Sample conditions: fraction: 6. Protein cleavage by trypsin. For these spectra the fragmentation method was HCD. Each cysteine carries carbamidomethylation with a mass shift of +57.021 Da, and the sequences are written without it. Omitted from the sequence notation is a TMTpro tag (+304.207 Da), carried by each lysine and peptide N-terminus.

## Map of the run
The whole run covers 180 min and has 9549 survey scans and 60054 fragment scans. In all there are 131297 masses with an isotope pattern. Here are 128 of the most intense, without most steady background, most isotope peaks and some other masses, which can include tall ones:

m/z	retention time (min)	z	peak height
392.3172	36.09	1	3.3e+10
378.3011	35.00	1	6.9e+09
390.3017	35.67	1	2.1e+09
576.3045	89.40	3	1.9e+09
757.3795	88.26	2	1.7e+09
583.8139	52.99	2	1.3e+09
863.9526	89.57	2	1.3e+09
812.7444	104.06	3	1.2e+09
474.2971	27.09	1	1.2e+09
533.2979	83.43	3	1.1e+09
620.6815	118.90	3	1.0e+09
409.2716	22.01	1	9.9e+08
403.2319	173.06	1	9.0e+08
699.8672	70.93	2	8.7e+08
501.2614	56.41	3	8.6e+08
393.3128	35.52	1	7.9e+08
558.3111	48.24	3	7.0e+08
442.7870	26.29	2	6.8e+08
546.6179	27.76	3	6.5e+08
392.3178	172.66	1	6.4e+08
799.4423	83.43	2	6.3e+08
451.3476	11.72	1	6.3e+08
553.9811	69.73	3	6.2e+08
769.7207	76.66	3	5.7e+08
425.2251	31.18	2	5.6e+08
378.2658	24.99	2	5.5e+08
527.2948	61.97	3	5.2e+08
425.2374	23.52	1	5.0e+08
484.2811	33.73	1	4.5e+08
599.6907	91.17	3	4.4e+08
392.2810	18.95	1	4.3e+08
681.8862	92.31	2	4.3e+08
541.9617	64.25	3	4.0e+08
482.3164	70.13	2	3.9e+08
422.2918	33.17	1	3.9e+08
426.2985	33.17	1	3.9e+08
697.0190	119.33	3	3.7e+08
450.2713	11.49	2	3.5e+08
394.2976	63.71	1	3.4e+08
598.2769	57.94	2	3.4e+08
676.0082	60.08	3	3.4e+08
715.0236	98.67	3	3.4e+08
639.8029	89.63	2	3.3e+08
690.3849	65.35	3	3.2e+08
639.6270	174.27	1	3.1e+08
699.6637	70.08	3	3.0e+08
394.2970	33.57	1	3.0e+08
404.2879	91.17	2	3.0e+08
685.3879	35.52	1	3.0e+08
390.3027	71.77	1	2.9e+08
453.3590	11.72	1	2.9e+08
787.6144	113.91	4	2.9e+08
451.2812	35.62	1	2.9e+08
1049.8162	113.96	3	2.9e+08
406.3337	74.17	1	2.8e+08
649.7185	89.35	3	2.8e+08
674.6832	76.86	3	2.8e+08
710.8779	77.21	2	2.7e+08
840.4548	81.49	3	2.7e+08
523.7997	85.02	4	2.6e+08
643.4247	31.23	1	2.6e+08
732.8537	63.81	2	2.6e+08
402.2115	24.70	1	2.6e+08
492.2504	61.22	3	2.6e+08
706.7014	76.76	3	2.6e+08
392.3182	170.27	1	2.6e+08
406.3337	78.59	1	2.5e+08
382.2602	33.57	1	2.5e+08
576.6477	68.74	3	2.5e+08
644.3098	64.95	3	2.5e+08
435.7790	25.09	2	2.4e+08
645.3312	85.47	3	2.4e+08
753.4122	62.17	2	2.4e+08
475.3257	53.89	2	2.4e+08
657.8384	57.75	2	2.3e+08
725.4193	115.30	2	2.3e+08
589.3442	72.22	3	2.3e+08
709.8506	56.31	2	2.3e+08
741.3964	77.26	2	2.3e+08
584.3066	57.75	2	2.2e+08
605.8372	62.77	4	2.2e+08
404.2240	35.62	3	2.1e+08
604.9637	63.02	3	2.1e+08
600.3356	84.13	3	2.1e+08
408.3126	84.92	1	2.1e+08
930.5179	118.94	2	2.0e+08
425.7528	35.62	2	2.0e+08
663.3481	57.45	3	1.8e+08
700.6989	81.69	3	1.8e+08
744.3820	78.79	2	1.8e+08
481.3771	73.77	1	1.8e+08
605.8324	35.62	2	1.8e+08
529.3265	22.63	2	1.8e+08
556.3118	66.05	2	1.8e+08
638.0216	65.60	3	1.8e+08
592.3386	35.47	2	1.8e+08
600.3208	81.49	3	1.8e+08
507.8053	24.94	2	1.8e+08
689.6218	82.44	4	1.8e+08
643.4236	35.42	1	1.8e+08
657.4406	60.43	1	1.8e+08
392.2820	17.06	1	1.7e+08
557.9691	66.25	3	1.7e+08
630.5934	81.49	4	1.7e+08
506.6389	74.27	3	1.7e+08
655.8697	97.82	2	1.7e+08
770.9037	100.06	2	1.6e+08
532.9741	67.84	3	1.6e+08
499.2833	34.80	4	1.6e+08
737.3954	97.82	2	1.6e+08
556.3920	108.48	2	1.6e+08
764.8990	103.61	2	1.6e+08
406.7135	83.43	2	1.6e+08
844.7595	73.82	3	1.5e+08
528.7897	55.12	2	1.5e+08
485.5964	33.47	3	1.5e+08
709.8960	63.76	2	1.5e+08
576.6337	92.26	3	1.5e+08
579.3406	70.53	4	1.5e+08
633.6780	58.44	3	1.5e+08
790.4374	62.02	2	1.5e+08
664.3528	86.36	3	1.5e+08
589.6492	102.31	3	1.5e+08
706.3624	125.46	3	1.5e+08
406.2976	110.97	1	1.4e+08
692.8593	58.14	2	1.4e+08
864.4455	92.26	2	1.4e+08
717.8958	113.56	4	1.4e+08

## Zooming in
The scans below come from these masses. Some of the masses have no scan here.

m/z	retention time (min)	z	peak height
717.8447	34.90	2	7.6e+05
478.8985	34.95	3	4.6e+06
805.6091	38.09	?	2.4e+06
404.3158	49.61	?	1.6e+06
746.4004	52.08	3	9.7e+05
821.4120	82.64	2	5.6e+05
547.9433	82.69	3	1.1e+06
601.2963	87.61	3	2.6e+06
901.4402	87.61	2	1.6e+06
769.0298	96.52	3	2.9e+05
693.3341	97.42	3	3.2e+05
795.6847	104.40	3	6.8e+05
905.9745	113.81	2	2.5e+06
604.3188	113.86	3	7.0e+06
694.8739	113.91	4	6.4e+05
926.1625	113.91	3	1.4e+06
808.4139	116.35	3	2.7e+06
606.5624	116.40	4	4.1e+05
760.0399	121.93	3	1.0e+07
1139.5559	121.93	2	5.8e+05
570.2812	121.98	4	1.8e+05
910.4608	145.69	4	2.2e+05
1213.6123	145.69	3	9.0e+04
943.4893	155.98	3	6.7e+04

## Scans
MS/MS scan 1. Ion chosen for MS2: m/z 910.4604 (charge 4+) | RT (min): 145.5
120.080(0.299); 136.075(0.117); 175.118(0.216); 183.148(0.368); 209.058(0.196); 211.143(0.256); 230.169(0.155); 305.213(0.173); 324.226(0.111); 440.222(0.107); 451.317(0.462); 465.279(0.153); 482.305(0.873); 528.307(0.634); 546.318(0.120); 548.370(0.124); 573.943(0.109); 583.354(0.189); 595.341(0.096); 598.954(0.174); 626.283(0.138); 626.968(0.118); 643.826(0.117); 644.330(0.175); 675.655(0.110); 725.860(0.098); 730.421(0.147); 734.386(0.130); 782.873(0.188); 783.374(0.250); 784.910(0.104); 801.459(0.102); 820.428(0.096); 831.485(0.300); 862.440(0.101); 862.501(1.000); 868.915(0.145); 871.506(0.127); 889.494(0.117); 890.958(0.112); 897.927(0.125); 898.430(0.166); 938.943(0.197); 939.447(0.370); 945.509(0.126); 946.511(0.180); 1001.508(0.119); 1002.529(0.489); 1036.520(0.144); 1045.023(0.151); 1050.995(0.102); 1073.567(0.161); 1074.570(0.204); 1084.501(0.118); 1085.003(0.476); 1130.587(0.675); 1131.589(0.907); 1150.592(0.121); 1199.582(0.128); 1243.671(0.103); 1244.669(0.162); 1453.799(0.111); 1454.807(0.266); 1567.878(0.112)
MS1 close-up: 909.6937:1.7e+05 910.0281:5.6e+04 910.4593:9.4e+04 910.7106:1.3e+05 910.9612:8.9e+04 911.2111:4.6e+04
Peak labels:
ion	m/z
y1	175.118
y4	482.305
y5	583.354
y6	730.421
y7	801.459
y9	945.509
y10	1002.529
y11	1073.567
y12	1130.587
y13	1243.671
y15	1453.799
b3	626.283
b5(2+)	440.222
b10(2+)	643.826
b12(2+)	782.873
b14(2+)	868.915
y4-NH3	465.279
b3-H3PO4	528.307
b16-H2O(2+)	938.943
b19-H2O(2+)	1084.501
b19-NH3(2+)	1085.003
int. PL-CO	183.148
int. PL	211.143
int. PLL	324.226
imm. F	120.080
imm. Y	136.075
tag ion	305.213
b10(2+)+i	644.330
b12(2+)+i	783.374
b16-H2O(2+)+i	939.447
y11+i	1074.570
y12+i	1131.589
Possible sequences:
1. GPS[Phospho]PRPPAAAYDTAGTFGSPLLGAGGSAFTPPLR | 0.85

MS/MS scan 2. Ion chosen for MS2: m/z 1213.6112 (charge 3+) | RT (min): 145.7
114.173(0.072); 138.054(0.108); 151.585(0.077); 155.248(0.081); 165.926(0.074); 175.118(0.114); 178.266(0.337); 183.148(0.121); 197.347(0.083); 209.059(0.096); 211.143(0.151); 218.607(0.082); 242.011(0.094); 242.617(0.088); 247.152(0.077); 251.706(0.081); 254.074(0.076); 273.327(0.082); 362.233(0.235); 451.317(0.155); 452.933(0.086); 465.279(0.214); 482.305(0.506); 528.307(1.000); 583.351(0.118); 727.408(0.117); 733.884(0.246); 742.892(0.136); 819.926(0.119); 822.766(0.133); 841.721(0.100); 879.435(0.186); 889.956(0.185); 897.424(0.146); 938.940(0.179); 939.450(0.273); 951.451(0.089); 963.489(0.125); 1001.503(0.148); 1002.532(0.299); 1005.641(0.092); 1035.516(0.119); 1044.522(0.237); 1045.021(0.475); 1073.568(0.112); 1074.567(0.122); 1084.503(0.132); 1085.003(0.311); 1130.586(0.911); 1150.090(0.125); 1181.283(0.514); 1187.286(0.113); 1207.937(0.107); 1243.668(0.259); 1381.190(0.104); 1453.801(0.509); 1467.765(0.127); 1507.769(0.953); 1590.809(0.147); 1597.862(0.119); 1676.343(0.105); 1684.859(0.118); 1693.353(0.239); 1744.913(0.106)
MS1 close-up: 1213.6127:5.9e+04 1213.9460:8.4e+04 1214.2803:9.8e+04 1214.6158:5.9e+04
Same neutral mass as scan 1, at another charge and at about the same time. The peaks in common include that scan's y1, y4, y5, y10, y11, y12, y13 and y15.
Peak labels:
ion	m/z
y1	175.118
y4	482.305
y5	583.351
y10	1002.532
y11	1073.568
y12	1130.586
y13	1243.668
y15	1453.801
y15(2+)	727.408
y17	1597.862
y18	1744.913
b1	362.233
b5	879.435
b15(2+)	897.424
y4-NH3	465.279
b3-H3PO4	528.307
b12-H3PO4(2+)	733.884
b14-H3PO4(2+)	819.926
b16-H2O(2+)	938.940
b19-H3PO4(2+)	1044.522
b19-H2O(2+)	1084.503
b19-NH3(2+)	1085.003
p-NH3(3+)	1207.937
int. PL-CO	183.148
int. PL	211.143
b16-H2O(2+)+i	939.450
b19-H3PO4(2+)+i	1045.021
y11+i	1074.567
Possible sequences:
1. GPS[Phospho]PRPPAAAYDTAGTFGSPLLGAGGSAFTPPLR | 0.99

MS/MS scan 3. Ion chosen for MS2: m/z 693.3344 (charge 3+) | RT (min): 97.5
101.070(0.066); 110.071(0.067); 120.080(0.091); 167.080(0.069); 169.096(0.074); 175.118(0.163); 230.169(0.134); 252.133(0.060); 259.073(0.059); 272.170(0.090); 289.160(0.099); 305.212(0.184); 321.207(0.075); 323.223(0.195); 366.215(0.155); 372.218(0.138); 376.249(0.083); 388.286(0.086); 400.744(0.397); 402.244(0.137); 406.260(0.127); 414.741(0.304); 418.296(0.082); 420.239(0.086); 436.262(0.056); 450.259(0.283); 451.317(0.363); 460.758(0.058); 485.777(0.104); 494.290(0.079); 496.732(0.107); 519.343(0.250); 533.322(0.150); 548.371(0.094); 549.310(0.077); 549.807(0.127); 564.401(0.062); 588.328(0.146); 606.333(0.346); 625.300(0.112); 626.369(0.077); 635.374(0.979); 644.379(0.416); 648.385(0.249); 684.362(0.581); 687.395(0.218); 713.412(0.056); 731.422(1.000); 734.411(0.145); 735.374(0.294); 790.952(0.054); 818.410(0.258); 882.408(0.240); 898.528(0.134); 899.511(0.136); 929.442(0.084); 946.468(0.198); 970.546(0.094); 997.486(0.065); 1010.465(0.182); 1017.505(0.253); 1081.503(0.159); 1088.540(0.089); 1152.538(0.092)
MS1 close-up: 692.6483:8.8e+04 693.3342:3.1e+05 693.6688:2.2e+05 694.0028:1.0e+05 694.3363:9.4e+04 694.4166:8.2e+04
Peak labels:
ion	m/z
y1	175.118
y2	289.160
y3	402.244
y4	549.310
y5	606.333
y6	735.374
y7	882.408
y8	1010.465
y9	1081.503
y10	1152.538
y11(2+)	625.300
b1	406.260
b2	519.343
b3	648.385
b6	997.486
y7-CH4SO	818.410
y8-CH4SO	946.468
y8-H2O(2+)	496.732
y9-CH4SO	1017.505
y10-CH4SO	1088.540
b4-H3PO4	731.422
b6-H3PO4	899.511
b7-H3PO4	970.546
imm. Q	101.070
imm. F	120.080
tag ion	305.212
Possible sequences:
1. TLET[Phospho]PAAQM[Oxidation]EGFLNR | 0.99

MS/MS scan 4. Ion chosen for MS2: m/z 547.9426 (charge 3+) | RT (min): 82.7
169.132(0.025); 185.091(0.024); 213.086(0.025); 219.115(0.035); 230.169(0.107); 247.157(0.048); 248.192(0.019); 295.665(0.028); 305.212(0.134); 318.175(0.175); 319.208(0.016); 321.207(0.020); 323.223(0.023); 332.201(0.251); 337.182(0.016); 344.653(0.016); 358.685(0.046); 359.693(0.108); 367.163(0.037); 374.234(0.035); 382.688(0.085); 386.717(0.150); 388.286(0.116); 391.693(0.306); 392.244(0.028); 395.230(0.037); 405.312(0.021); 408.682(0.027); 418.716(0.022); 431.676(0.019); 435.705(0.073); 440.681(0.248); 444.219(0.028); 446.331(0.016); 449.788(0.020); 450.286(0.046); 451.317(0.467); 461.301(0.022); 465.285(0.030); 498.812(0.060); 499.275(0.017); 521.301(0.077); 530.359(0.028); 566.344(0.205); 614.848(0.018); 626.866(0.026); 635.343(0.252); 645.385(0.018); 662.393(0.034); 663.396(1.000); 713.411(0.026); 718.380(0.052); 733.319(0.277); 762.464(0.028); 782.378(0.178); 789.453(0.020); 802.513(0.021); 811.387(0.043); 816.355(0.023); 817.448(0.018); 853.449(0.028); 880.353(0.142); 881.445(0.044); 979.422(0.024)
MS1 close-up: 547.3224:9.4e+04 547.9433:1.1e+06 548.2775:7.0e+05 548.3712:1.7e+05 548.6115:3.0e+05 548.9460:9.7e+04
Peak labels:
ion	m/z
y1	451.317
y2	566.344
y3	663.396
y3(2+)	332.201
y4	762.464
b3	733.319
b4	880.353
b5	979.422
y3-H2O	645.385
b2-H3PO4	521.301
b3-H3PO4	635.343
b4-H3PO4	782.378
b4-CH4SO	816.355
b5-H3PO4	881.445
a1	444.219
int. PD-CO	185.091
int. PD	213.086
tag ion	305.212
Possible sequences:
1. S[Phospho]FNM[Oxidation]VPDK | 0.90

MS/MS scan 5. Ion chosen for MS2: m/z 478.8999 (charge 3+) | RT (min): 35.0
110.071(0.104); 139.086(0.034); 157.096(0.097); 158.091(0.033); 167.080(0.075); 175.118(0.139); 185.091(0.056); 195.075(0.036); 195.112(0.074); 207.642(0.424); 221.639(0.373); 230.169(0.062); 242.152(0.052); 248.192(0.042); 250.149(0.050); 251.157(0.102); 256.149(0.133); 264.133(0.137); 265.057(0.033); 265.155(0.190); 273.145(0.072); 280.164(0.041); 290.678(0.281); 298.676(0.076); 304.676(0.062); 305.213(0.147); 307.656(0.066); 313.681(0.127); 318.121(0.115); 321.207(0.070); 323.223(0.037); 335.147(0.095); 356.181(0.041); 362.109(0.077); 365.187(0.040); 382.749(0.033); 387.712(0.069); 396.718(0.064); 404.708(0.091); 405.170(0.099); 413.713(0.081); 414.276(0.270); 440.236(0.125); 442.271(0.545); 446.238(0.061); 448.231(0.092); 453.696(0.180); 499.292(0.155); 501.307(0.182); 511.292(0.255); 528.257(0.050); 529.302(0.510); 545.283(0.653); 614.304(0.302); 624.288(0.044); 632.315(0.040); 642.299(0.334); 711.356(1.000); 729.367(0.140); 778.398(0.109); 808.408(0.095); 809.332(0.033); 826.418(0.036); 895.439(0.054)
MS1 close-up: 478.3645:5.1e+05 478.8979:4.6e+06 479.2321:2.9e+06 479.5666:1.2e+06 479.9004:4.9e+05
Peak labels:
ion	m/z
y1	175.118
y2	335.147
y3	448.231
y4	545.283
y4(2+)	273.145
y6	809.332
y6(2+)	405.170
y7(2+)	453.696
b1	442.271
b1(2+)	221.639
b2	529.302
b2(2+)	265.155
b3(2+)	313.681
y1-NH3	158.091
y2-NH3	318.121
y4-NH3	528.257
y5-H3PO4	614.304
y5-H3PO4(2+)	307.656
y6-H3PO4	711.356
y6-H3PO4(2+)	356.181
y7-H3PO4	808.408
y7-H3PO4(2+)	404.708
y8-H3PO4	895.439
b2-H2O	511.292
b2-H2O(2+)	256.149
b3-H2O(2+)	304.676
b5-H3PO4(2+)	396.718
a1	414.276
a2	501.307
p-H3PO4(3+)	446.238
int. SP-CO	157.096
int. SP-H2O	167.080
int. SP	185.091
int. PP	195.112
int. PS[Phospho]	265.057
int. PPS[Phospho]	362.109
imm. H	110.071
tag ion	305.213
Possible sequences:
1. HSPPS[Phospho]PLCR | 0.99

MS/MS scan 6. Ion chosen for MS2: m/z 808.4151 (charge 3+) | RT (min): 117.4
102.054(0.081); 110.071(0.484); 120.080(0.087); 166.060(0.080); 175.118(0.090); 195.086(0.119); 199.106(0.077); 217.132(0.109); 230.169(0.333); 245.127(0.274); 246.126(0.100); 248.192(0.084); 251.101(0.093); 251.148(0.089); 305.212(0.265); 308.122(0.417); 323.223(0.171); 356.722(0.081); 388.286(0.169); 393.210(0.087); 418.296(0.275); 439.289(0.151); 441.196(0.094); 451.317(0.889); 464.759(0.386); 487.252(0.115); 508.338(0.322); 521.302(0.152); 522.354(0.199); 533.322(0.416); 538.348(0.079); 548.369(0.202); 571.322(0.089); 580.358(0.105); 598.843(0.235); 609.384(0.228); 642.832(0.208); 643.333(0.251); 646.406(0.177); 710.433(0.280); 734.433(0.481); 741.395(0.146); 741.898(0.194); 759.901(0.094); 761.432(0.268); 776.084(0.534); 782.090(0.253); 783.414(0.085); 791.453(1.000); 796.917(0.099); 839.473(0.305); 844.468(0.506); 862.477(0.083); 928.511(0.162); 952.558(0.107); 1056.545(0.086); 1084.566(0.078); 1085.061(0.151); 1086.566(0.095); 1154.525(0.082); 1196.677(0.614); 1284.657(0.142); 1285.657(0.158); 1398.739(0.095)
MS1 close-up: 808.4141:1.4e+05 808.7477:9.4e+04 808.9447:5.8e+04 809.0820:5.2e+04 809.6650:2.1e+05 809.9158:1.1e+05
Peak labels:
ion	m/z
y1	451.317
y2	508.338
y4	734.433
y5	791.453
y6	928.511
y6(2+)	464.759
y7(2+)	521.302
y11(2+)	741.395
b1	418.296
b2	533.322
b3	646.406
b4	761.432
b7	1154.525
b5-H3PO4	844.468
b7-H3PO4	1056.545
b9-H3PO4	1284.657
int. HG	195.086
int. IH	251.148
int. PDID	441.196
imm. E	102.054
imm. H	110.071
tag ion	305.212
y11(2+)+i	741.898
b9-H3PO4+i	1285.657
Possible sequences:
1. LDIDT[Phospho]PDIDIHGPEGK | 0.99

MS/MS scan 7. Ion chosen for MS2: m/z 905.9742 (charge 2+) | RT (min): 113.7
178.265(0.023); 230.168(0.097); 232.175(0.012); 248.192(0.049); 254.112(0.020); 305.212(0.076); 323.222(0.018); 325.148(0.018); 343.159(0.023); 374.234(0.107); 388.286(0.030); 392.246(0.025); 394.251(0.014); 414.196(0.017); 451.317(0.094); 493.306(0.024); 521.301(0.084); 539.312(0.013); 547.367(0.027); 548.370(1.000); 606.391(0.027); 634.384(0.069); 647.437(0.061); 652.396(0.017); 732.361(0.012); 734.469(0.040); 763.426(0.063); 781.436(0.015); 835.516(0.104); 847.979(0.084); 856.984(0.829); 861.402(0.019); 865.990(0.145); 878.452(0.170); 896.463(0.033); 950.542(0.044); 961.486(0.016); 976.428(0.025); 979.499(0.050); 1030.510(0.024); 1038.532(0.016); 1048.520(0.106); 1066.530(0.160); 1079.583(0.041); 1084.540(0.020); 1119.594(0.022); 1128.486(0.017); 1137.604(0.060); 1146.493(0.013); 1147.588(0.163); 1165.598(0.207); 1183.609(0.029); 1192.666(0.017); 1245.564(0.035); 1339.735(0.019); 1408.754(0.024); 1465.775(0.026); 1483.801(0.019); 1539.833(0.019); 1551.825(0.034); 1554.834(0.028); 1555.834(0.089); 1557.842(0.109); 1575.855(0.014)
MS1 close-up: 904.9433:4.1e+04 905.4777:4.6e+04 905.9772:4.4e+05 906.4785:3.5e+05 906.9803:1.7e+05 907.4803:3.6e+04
Peak labels:
ion	m/z
y1	451.317
y2	548.370
y3	647.437
y4	734.469
y5	835.516
y6	950.542
y7	1079.583
y8	1192.666
y9	1339.735
b3	732.361
b4	861.402
b5	976.428
b2-H3PO4	521.301
b3-H3PO4	634.384
b4-H3PO4	763.426
b5-H3PO4	878.452
b6-H3PO4	979.499
b7-H3PO4	1066.530
b7-H2O	1146.493
b8-H3PO4	1165.598
b8-H2O	1245.564
p-H3PO4(2+)	856.984
tag ion	305.212
Possible sequences:
1. S[Phospho]FLEDTSVPK | 0.98

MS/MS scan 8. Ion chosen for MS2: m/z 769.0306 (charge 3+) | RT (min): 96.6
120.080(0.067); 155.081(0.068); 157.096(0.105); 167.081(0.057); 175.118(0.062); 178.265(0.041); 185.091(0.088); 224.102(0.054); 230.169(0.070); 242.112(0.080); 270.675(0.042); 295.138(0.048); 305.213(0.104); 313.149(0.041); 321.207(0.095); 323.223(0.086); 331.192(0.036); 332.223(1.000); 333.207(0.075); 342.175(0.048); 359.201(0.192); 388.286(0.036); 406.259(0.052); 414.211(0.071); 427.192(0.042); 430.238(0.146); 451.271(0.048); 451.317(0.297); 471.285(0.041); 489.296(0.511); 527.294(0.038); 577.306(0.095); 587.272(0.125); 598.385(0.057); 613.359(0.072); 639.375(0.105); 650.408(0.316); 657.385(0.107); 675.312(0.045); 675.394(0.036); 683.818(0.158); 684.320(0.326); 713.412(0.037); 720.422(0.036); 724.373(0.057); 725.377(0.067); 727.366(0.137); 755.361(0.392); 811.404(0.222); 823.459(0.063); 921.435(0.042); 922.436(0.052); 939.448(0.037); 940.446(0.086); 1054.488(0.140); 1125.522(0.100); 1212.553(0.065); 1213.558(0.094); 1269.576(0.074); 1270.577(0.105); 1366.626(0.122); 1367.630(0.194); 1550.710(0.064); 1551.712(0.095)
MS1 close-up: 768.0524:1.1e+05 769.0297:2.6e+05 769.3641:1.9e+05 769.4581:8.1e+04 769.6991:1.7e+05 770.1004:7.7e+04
Peak labels:
ion	m/z
y1	175.118
y3	359.201
y4	430.238
y5	577.306
y6	724.373
y7	811.404
y8	940.446
y9	1054.488
y10	1125.522
y11	1212.553
y12	1269.576
y13	1366.626
y13(2+)	683.818
y15	1550.710
b1	406.259
b2	587.272
b3	684.320
b4	755.361
b6	939.448
y3-NH3	342.175
y8-H2O	922.436
b2-H3PO4	489.296
b4-H3PO4	657.385
b6-H2O	921.435
a4	727.366
int. PG	155.081
int. PS-CO	157.096
int. PS-H2O	167.081
int. PS	185.091
int. SPG-H2O	224.102
int. SPG	242.112
int. PGSA	313.149
int. PGSAN	427.192
imm. F	120.080
tag ion	305.213
y11+i	1213.558
y12+i	1270.577
y13+i	1367.630
y15+i	1551.712
Possible sequences:
1. TT[Phospho]PAPSPGSANESFFAPSR | 0.99

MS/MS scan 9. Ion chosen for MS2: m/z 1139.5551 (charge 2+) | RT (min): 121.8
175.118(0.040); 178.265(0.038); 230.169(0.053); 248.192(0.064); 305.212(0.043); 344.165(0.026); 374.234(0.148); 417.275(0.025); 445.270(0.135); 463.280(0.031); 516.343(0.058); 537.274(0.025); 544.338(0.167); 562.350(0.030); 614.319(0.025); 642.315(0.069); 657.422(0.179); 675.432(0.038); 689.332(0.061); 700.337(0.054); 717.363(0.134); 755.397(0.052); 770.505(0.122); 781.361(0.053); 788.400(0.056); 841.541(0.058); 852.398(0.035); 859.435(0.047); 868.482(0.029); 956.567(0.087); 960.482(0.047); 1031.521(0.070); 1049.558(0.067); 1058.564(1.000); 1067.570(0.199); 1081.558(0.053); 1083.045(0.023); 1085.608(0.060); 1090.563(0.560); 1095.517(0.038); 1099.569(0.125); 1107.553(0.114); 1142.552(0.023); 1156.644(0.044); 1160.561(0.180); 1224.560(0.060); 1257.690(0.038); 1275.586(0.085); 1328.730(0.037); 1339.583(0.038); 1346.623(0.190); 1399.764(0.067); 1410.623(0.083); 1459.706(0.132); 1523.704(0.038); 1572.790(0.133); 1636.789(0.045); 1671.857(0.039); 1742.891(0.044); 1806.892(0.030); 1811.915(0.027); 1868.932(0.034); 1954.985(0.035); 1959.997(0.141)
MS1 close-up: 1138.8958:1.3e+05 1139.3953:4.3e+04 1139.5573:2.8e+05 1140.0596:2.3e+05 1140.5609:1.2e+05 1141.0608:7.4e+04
Peak labels:
ion	m/z
y1	175.118
y4	537.274
y6	781.361
y7	852.398
y10	1095.517
y11	1224.560
y12	1339.583
y13	1410.623
y14	1523.704
y15	1636.789
y17	1806.892
b3	642.315
b4	755.397
b5	868.482
y6-CH4SO	717.363
y7-CH4SO	788.400
y8-CH4SO	859.435
y9-CH4SO	960.482
y10-CH4SO	1031.521
y11-CH4SO	1160.561
y12-CH4SO	1275.586
y13-CH4SO	1346.623
y14-CH4SO	1459.706
y15-CH4SO	1572.790
y16-CH4SO	1671.857
y17-CH4SO	1742.891
b2-H3PO4	445.270
b3-H3PO4	544.338
b4-H3PO4	657.422
b5-H3PO4	770.505
b6-H3PO4	841.541
b7-H3PO4	956.567
b8-H3PO4	1085.608
b9-H3PO4	1156.644
b10-H3PO4	1257.690
b11-H3PO4	1328.730
b12-H3PO4	1399.764
a3	614.319
p-H3PO4(2+)	1090.563
p-CH4SO(2+)	1107.553
tag ion	305.212
Possible sequences:
1. S[Phospho]AVLLADEATAAPM[Oxidation]FTNR | 0.99

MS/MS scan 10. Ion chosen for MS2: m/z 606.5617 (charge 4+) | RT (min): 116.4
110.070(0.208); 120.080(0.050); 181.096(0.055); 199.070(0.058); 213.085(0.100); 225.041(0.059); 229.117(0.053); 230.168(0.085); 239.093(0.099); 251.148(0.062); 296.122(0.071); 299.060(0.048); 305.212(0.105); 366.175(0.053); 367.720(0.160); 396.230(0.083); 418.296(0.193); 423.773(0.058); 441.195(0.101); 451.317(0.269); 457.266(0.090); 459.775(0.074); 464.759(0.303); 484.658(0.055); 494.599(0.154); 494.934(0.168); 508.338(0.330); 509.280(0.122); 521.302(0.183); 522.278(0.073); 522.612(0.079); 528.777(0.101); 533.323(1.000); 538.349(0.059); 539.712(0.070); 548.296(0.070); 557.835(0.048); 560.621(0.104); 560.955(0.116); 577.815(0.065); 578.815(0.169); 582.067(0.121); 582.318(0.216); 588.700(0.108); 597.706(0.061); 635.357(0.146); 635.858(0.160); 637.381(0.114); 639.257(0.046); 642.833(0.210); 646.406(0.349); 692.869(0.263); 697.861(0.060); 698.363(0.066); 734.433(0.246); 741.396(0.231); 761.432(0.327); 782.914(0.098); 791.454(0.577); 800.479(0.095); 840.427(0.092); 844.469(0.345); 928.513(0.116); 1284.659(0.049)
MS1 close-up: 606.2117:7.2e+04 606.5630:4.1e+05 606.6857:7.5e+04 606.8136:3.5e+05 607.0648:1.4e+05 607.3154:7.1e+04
Same neutral mass as scan 6, in a different charge state. Recurring here: that scan's y1, y2, y4, y5, y6, y6(2+), y7(2+) and y11(2+).
Peak labels:
ion	m/z
y1	451.317
y2	508.338
y3	637.381
y4	734.433
y4(2+)	367.720
y5	791.454
y5(2+)	396.230
y6	928.513
y6(2+)	464.759
y7(2+)	521.302
y8(2+)	578.815
y9(2+)	635.357
y10(2+)	692.869
y11(2+)	741.396
y11(3+)	494.599
b1	418.296
b2	533.323
b3	646.406
b4	761.432
y12-H3PO4(2+)	782.914
y13-H3PO4(2+)	840.427
b5-H3PO4	844.469
b9-H3PO4	1284.659
p-H3PO4(4+)	582.067
int. PD	213.085
int. DI	229.117
int. IH	251.148
int. DIH	366.175
int. PDID	441.195
imm. H	110.070
tag ion	305.212
y11(3+)+i	494.934
p-H3PO4(4+)+i	582.318
y9(2+)+i	635.858
Possible sequences:
1. LDIDT[Phospho]PDIDIHGPEGK | 0.99

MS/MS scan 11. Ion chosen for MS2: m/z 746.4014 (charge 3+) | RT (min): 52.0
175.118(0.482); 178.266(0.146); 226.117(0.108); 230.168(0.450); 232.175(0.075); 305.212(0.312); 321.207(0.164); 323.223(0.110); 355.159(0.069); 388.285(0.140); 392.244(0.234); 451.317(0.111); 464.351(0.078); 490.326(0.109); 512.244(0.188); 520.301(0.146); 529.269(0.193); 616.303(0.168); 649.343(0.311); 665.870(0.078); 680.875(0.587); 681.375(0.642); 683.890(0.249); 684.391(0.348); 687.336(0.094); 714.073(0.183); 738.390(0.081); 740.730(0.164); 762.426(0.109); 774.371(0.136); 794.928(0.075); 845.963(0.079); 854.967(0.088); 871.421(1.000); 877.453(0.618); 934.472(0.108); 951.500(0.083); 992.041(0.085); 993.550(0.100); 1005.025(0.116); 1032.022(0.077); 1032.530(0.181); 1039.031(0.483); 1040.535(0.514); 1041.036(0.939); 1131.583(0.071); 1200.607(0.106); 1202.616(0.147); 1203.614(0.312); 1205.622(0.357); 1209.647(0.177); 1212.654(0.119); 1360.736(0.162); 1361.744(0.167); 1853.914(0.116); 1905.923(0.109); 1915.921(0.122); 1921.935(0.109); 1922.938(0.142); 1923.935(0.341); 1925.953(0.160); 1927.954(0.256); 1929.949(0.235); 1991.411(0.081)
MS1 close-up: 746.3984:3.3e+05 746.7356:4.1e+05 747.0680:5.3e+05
Peak labels:
ion	m/z
y1	175.118
y4	529.269
y5	616.303
y6	687.336
y7	774.371
y8	871.421
y10	1360.736
y10(2+)	680.875
y11(2+)	738.390
y12(2+)	794.928
b1	392.244
b2	520.301
b3	649.343
b4	762.426
b5	877.453
b6	934.472
b7(2+)	683.890
b11(2+)	854.967
y4-NH3	512.244
b11-H2O(2+)	845.963
p-NH3(3+)	740.730
int. PQE	355.159
tag ion	305.212
y10(2+)+i	681.375
b7(2+)+i	684.391
y10+i	1361.744
Possible sequences:
1. SQELDGKPSASPQER | 0.99

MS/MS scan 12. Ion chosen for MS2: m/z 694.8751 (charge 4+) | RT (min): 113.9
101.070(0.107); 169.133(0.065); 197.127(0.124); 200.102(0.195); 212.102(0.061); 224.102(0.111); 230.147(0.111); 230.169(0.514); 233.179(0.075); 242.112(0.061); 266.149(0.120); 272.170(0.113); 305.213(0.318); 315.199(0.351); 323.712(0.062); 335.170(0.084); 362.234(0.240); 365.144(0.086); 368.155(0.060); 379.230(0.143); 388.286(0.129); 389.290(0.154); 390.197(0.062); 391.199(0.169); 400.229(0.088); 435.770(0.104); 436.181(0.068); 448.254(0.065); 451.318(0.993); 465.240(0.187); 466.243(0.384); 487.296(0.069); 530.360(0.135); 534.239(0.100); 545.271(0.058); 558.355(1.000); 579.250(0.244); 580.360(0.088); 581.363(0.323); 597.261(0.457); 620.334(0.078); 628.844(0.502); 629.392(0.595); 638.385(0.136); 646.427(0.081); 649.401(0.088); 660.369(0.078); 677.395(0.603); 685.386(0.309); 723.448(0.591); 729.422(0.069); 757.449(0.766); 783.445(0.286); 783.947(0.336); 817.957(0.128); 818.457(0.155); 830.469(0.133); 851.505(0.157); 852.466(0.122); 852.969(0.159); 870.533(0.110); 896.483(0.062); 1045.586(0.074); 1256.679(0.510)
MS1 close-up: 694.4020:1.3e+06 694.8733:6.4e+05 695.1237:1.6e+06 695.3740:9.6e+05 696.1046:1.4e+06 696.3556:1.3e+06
Peak labels:
ion	m/z
y2	272.170
y3	400.229
y6	723.448
y7	851.505
y9	1045.586
y11	1256.679
y11(2+)	628.844
y12(2+)	685.386
y14(2+)	783.445
b1	362.234
b3	558.355
b4	629.392
b5	757.449
b6	870.533
y11-NH3(2+)	620.334
y15-H3PO4(2+)	817.957
a3	530.360
int. PV-CO	169.133
int. PV	197.127
int. AQ	200.102
int. PN	212.102
int. PNGHQ	534.239
imm. Q	101.070
tag ion	305.213
y14(2+)+i	783.947
y15-H3PO4(2+)+i	818.457
Possible sequences:
1. GPVAQLSSS[Phospho]PVLPNGHQPLLQPR | 0.90
2. GPVAQLS[Phospho]SSPVLPNGHQPLLQPR | 0.05

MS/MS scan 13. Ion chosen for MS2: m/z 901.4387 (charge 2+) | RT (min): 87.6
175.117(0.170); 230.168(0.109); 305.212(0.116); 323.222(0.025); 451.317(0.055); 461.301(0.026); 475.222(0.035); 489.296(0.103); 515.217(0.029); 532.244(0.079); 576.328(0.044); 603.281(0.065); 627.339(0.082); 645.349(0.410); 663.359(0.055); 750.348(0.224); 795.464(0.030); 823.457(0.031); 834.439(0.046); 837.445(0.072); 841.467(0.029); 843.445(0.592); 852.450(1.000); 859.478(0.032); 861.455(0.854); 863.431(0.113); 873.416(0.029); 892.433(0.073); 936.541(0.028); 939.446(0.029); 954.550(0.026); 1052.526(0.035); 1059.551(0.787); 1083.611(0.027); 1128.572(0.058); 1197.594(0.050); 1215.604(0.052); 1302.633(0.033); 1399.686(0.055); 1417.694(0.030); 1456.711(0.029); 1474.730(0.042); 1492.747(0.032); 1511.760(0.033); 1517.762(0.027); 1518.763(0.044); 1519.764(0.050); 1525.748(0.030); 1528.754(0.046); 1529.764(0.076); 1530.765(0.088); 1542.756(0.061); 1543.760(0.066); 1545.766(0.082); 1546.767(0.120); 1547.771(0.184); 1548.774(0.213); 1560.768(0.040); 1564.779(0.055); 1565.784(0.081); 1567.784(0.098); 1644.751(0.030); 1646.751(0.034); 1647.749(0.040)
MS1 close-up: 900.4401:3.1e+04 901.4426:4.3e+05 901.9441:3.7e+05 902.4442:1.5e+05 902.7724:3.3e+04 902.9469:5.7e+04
Peak labels:
ion	m/z
y1	175.117
y4	475.222
y5	532.244
y6	603.281
y7	750.348
y8	863.431
y10	1059.551
b2	489.296
b3	576.328
b6	939.446
b7	1052.526
y5-NH3	515.217
y11-H3PO4	1128.572
y12-H3PO4	1215.604
y13-H3PO4	1302.633
b4-H3PO4	645.349
b6-H3PO4	841.467
b7-H3PO4	954.550
a2	461.301
p-H3PO4(2+)	852.450
p-H2O(2+)	892.433
tag ion	305.212
Possible sequences:
1. PSSS[Phospho]PVIFAGGQDR | 0.99

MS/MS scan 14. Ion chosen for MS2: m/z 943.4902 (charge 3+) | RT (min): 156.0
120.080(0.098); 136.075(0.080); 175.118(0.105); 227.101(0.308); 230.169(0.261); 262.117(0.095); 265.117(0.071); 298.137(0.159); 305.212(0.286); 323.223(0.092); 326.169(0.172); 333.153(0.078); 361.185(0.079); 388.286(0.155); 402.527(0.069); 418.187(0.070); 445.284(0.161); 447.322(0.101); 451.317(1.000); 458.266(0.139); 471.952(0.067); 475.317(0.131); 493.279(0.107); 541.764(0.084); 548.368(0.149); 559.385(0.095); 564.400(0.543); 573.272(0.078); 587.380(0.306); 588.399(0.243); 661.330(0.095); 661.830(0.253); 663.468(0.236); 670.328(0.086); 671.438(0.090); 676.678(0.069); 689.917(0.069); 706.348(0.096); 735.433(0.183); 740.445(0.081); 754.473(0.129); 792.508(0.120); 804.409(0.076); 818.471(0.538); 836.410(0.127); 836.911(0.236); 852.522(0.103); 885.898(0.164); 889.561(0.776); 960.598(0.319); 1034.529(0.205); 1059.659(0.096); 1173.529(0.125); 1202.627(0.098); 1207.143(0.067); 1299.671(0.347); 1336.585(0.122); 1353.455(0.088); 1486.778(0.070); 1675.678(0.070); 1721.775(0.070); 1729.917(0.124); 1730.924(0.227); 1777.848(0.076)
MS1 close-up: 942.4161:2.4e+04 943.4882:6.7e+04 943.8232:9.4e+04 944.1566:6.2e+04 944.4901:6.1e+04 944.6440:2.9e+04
Peak labels:
ion	m/z
y1	451.317
y2	564.400
y3	663.468
y4	792.508
y5	889.561
y5(2+)	445.284
y6	960.598
y7	1059.659
b2	475.317
b3	588.399
b4	735.433
b7	1173.529
b8	1336.585
b4-CH4SO	671.438
b5-H3PO4	818.471
a2	447.322
int. PE	227.101
int. NF	262.117
int. YT	265.117
int. APE	298.137
int. PEV	326.169
int. ANF	333.153
int. NFV	361.185
imm. F	120.080
imm. Y	136.075
tag ion	305.212
Possible sequences:
1. GLLM[Oxidation]T[Phospho]PCYTANFVAPEVLK | 0.99

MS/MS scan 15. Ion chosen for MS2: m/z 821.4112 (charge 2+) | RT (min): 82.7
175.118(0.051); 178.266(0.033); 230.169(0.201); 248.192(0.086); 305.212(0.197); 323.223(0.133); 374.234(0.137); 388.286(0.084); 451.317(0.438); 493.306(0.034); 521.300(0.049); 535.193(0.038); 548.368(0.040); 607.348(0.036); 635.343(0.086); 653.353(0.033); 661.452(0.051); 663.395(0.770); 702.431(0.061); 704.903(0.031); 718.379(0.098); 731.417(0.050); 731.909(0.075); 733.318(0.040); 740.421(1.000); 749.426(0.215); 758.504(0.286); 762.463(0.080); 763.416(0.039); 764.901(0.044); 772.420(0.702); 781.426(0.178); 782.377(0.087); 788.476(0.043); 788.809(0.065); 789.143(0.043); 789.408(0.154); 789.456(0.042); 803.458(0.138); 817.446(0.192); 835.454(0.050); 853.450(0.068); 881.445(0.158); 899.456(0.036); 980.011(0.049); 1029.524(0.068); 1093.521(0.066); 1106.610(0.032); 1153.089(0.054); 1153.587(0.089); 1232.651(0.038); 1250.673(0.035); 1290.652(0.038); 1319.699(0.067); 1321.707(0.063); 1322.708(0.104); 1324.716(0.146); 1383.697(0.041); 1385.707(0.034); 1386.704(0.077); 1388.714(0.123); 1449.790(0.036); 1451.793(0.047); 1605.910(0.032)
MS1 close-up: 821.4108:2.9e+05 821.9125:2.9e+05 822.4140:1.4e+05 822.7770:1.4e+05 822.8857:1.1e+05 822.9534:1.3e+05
Same neutral mass as scan 4, at another charge and at about the same time. Shared peaks include that scan's b3, y1, y3 and y4.
Peak labels:
ion	m/z
y1	451.317
y3	663.395
y4	762.463
b3	733.318
y7-CH4SO	1106.610
y7-NH3	1153.587
b2-H3PO4	521.300
b3-H3PO4	635.343
b4-H3PO4	782.377
b5-H3PO4	881.445
b7-H3PO4	1093.521
p-H3PO4(2+)	772.420
tag ion	305.212
Possible sequences:
1. S[Phospho]FNM[Oxidation]VPDK | 0.99

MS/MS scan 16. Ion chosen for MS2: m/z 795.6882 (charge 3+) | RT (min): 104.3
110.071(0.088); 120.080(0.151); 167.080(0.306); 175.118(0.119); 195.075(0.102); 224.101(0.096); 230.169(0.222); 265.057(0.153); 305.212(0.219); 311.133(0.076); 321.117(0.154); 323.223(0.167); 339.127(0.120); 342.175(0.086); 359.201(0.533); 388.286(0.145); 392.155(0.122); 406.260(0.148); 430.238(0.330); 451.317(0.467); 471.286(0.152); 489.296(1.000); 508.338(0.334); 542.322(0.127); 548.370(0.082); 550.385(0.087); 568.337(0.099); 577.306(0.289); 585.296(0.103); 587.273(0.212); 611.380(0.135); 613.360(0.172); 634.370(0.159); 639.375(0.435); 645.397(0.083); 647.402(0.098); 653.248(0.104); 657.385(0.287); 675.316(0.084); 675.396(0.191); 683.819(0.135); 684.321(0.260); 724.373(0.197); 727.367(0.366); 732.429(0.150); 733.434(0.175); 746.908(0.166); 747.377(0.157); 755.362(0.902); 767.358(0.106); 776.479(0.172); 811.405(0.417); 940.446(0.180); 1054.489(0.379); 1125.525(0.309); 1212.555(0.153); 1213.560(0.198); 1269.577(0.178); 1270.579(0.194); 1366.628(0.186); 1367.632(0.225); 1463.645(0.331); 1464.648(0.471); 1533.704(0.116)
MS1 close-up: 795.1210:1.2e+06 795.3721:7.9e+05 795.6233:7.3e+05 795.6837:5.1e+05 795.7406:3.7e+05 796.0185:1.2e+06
Against scan 8, this peptide measures about 79.97 Da heavier. Shared peaks include scan 8's y7, y8, y9, y10, y11, y12, y13 and y13(2+).
Peak labels:
ion	m/z
y1	175.118
y3	359.201
y4	430.238
y5	577.306
y6	724.373
y7	811.405
y8	940.446
y9	1054.489
y10	1125.525
y11	1212.555
y12	1269.577
y13	1366.628
y13(2+)	683.819
b1	406.260
b2	587.273
b3	684.321
b4	755.362
y3-NH3	342.175
b2-H3PO4	489.296
b4-H3PO4	657.385
a4	727.367
int. PS[Phospho]	265.057
imm. F	120.080
tag ion	305.212
y11+i	1213.560
y12+i	1270.579
y13+i	1367.632
Possible sequences:
1. TT[Phospho]PAPS[Phospho]PGSANESFFAPSR | 0.98

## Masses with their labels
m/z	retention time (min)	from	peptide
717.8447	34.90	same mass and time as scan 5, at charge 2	HSPPS[Phospho]PLCR
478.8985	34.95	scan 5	HSPPS[Phospho]PLCR
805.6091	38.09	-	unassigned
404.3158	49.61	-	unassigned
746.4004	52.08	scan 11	SQELDGKPSASPQER
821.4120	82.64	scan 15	S[Phospho]FNM[Oxidation]VPDK
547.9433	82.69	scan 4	S[Phospho]FNM[Oxidation]VPDK
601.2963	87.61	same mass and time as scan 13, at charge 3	PSSS[Phospho]PVIFAGGQDR
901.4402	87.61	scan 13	PSSS[Phospho]PVIFAGGQDR
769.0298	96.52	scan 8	TT[Phospho]PAPSPGSANESFFAPSR
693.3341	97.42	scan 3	TLET[Phospho]PAAQM[Oxidation]EGFLNR
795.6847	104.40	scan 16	TT[Phospho]PAPS[Phospho]PGSANESFFAPSR
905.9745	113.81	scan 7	S[Phospho]FLEDTSVPK
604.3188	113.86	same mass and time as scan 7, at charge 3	S[Phospho]FLEDTSVPK
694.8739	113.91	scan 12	GPVAQLSSS[Phospho]PVLPNGHQPLLQPR (site uncertain)
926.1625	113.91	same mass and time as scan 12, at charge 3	GPVAQLSSS[Phospho]PVLPNGHQPLLQPR (site uncertain)
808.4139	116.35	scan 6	LDIDT[Phospho]PDIDIHGPEGK
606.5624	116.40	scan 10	LDIDT[Phospho]PDIDIHGPEGK
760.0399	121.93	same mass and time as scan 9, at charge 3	S[Phospho]AVLLADEATAAPM[Oxidation]FTNR
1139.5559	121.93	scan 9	S[Phospho]AVLLADEATAAPM[Oxidation]FTNR
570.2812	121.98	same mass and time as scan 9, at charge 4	S[Phospho]AVLLADEATAAPM[Oxidation]FTNR
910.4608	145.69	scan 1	GPS[Phospho]PRPPAAAYDTAGTFGSPLLGAGGSAFTPPLR
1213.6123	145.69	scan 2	GPS[Phospho]PRPPAAAYDTAGTFGSPLLGAGGSAFTPPLR
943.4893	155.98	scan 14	GLLM[Oxidation]T[Phospho]PCYTANFVAPEVLK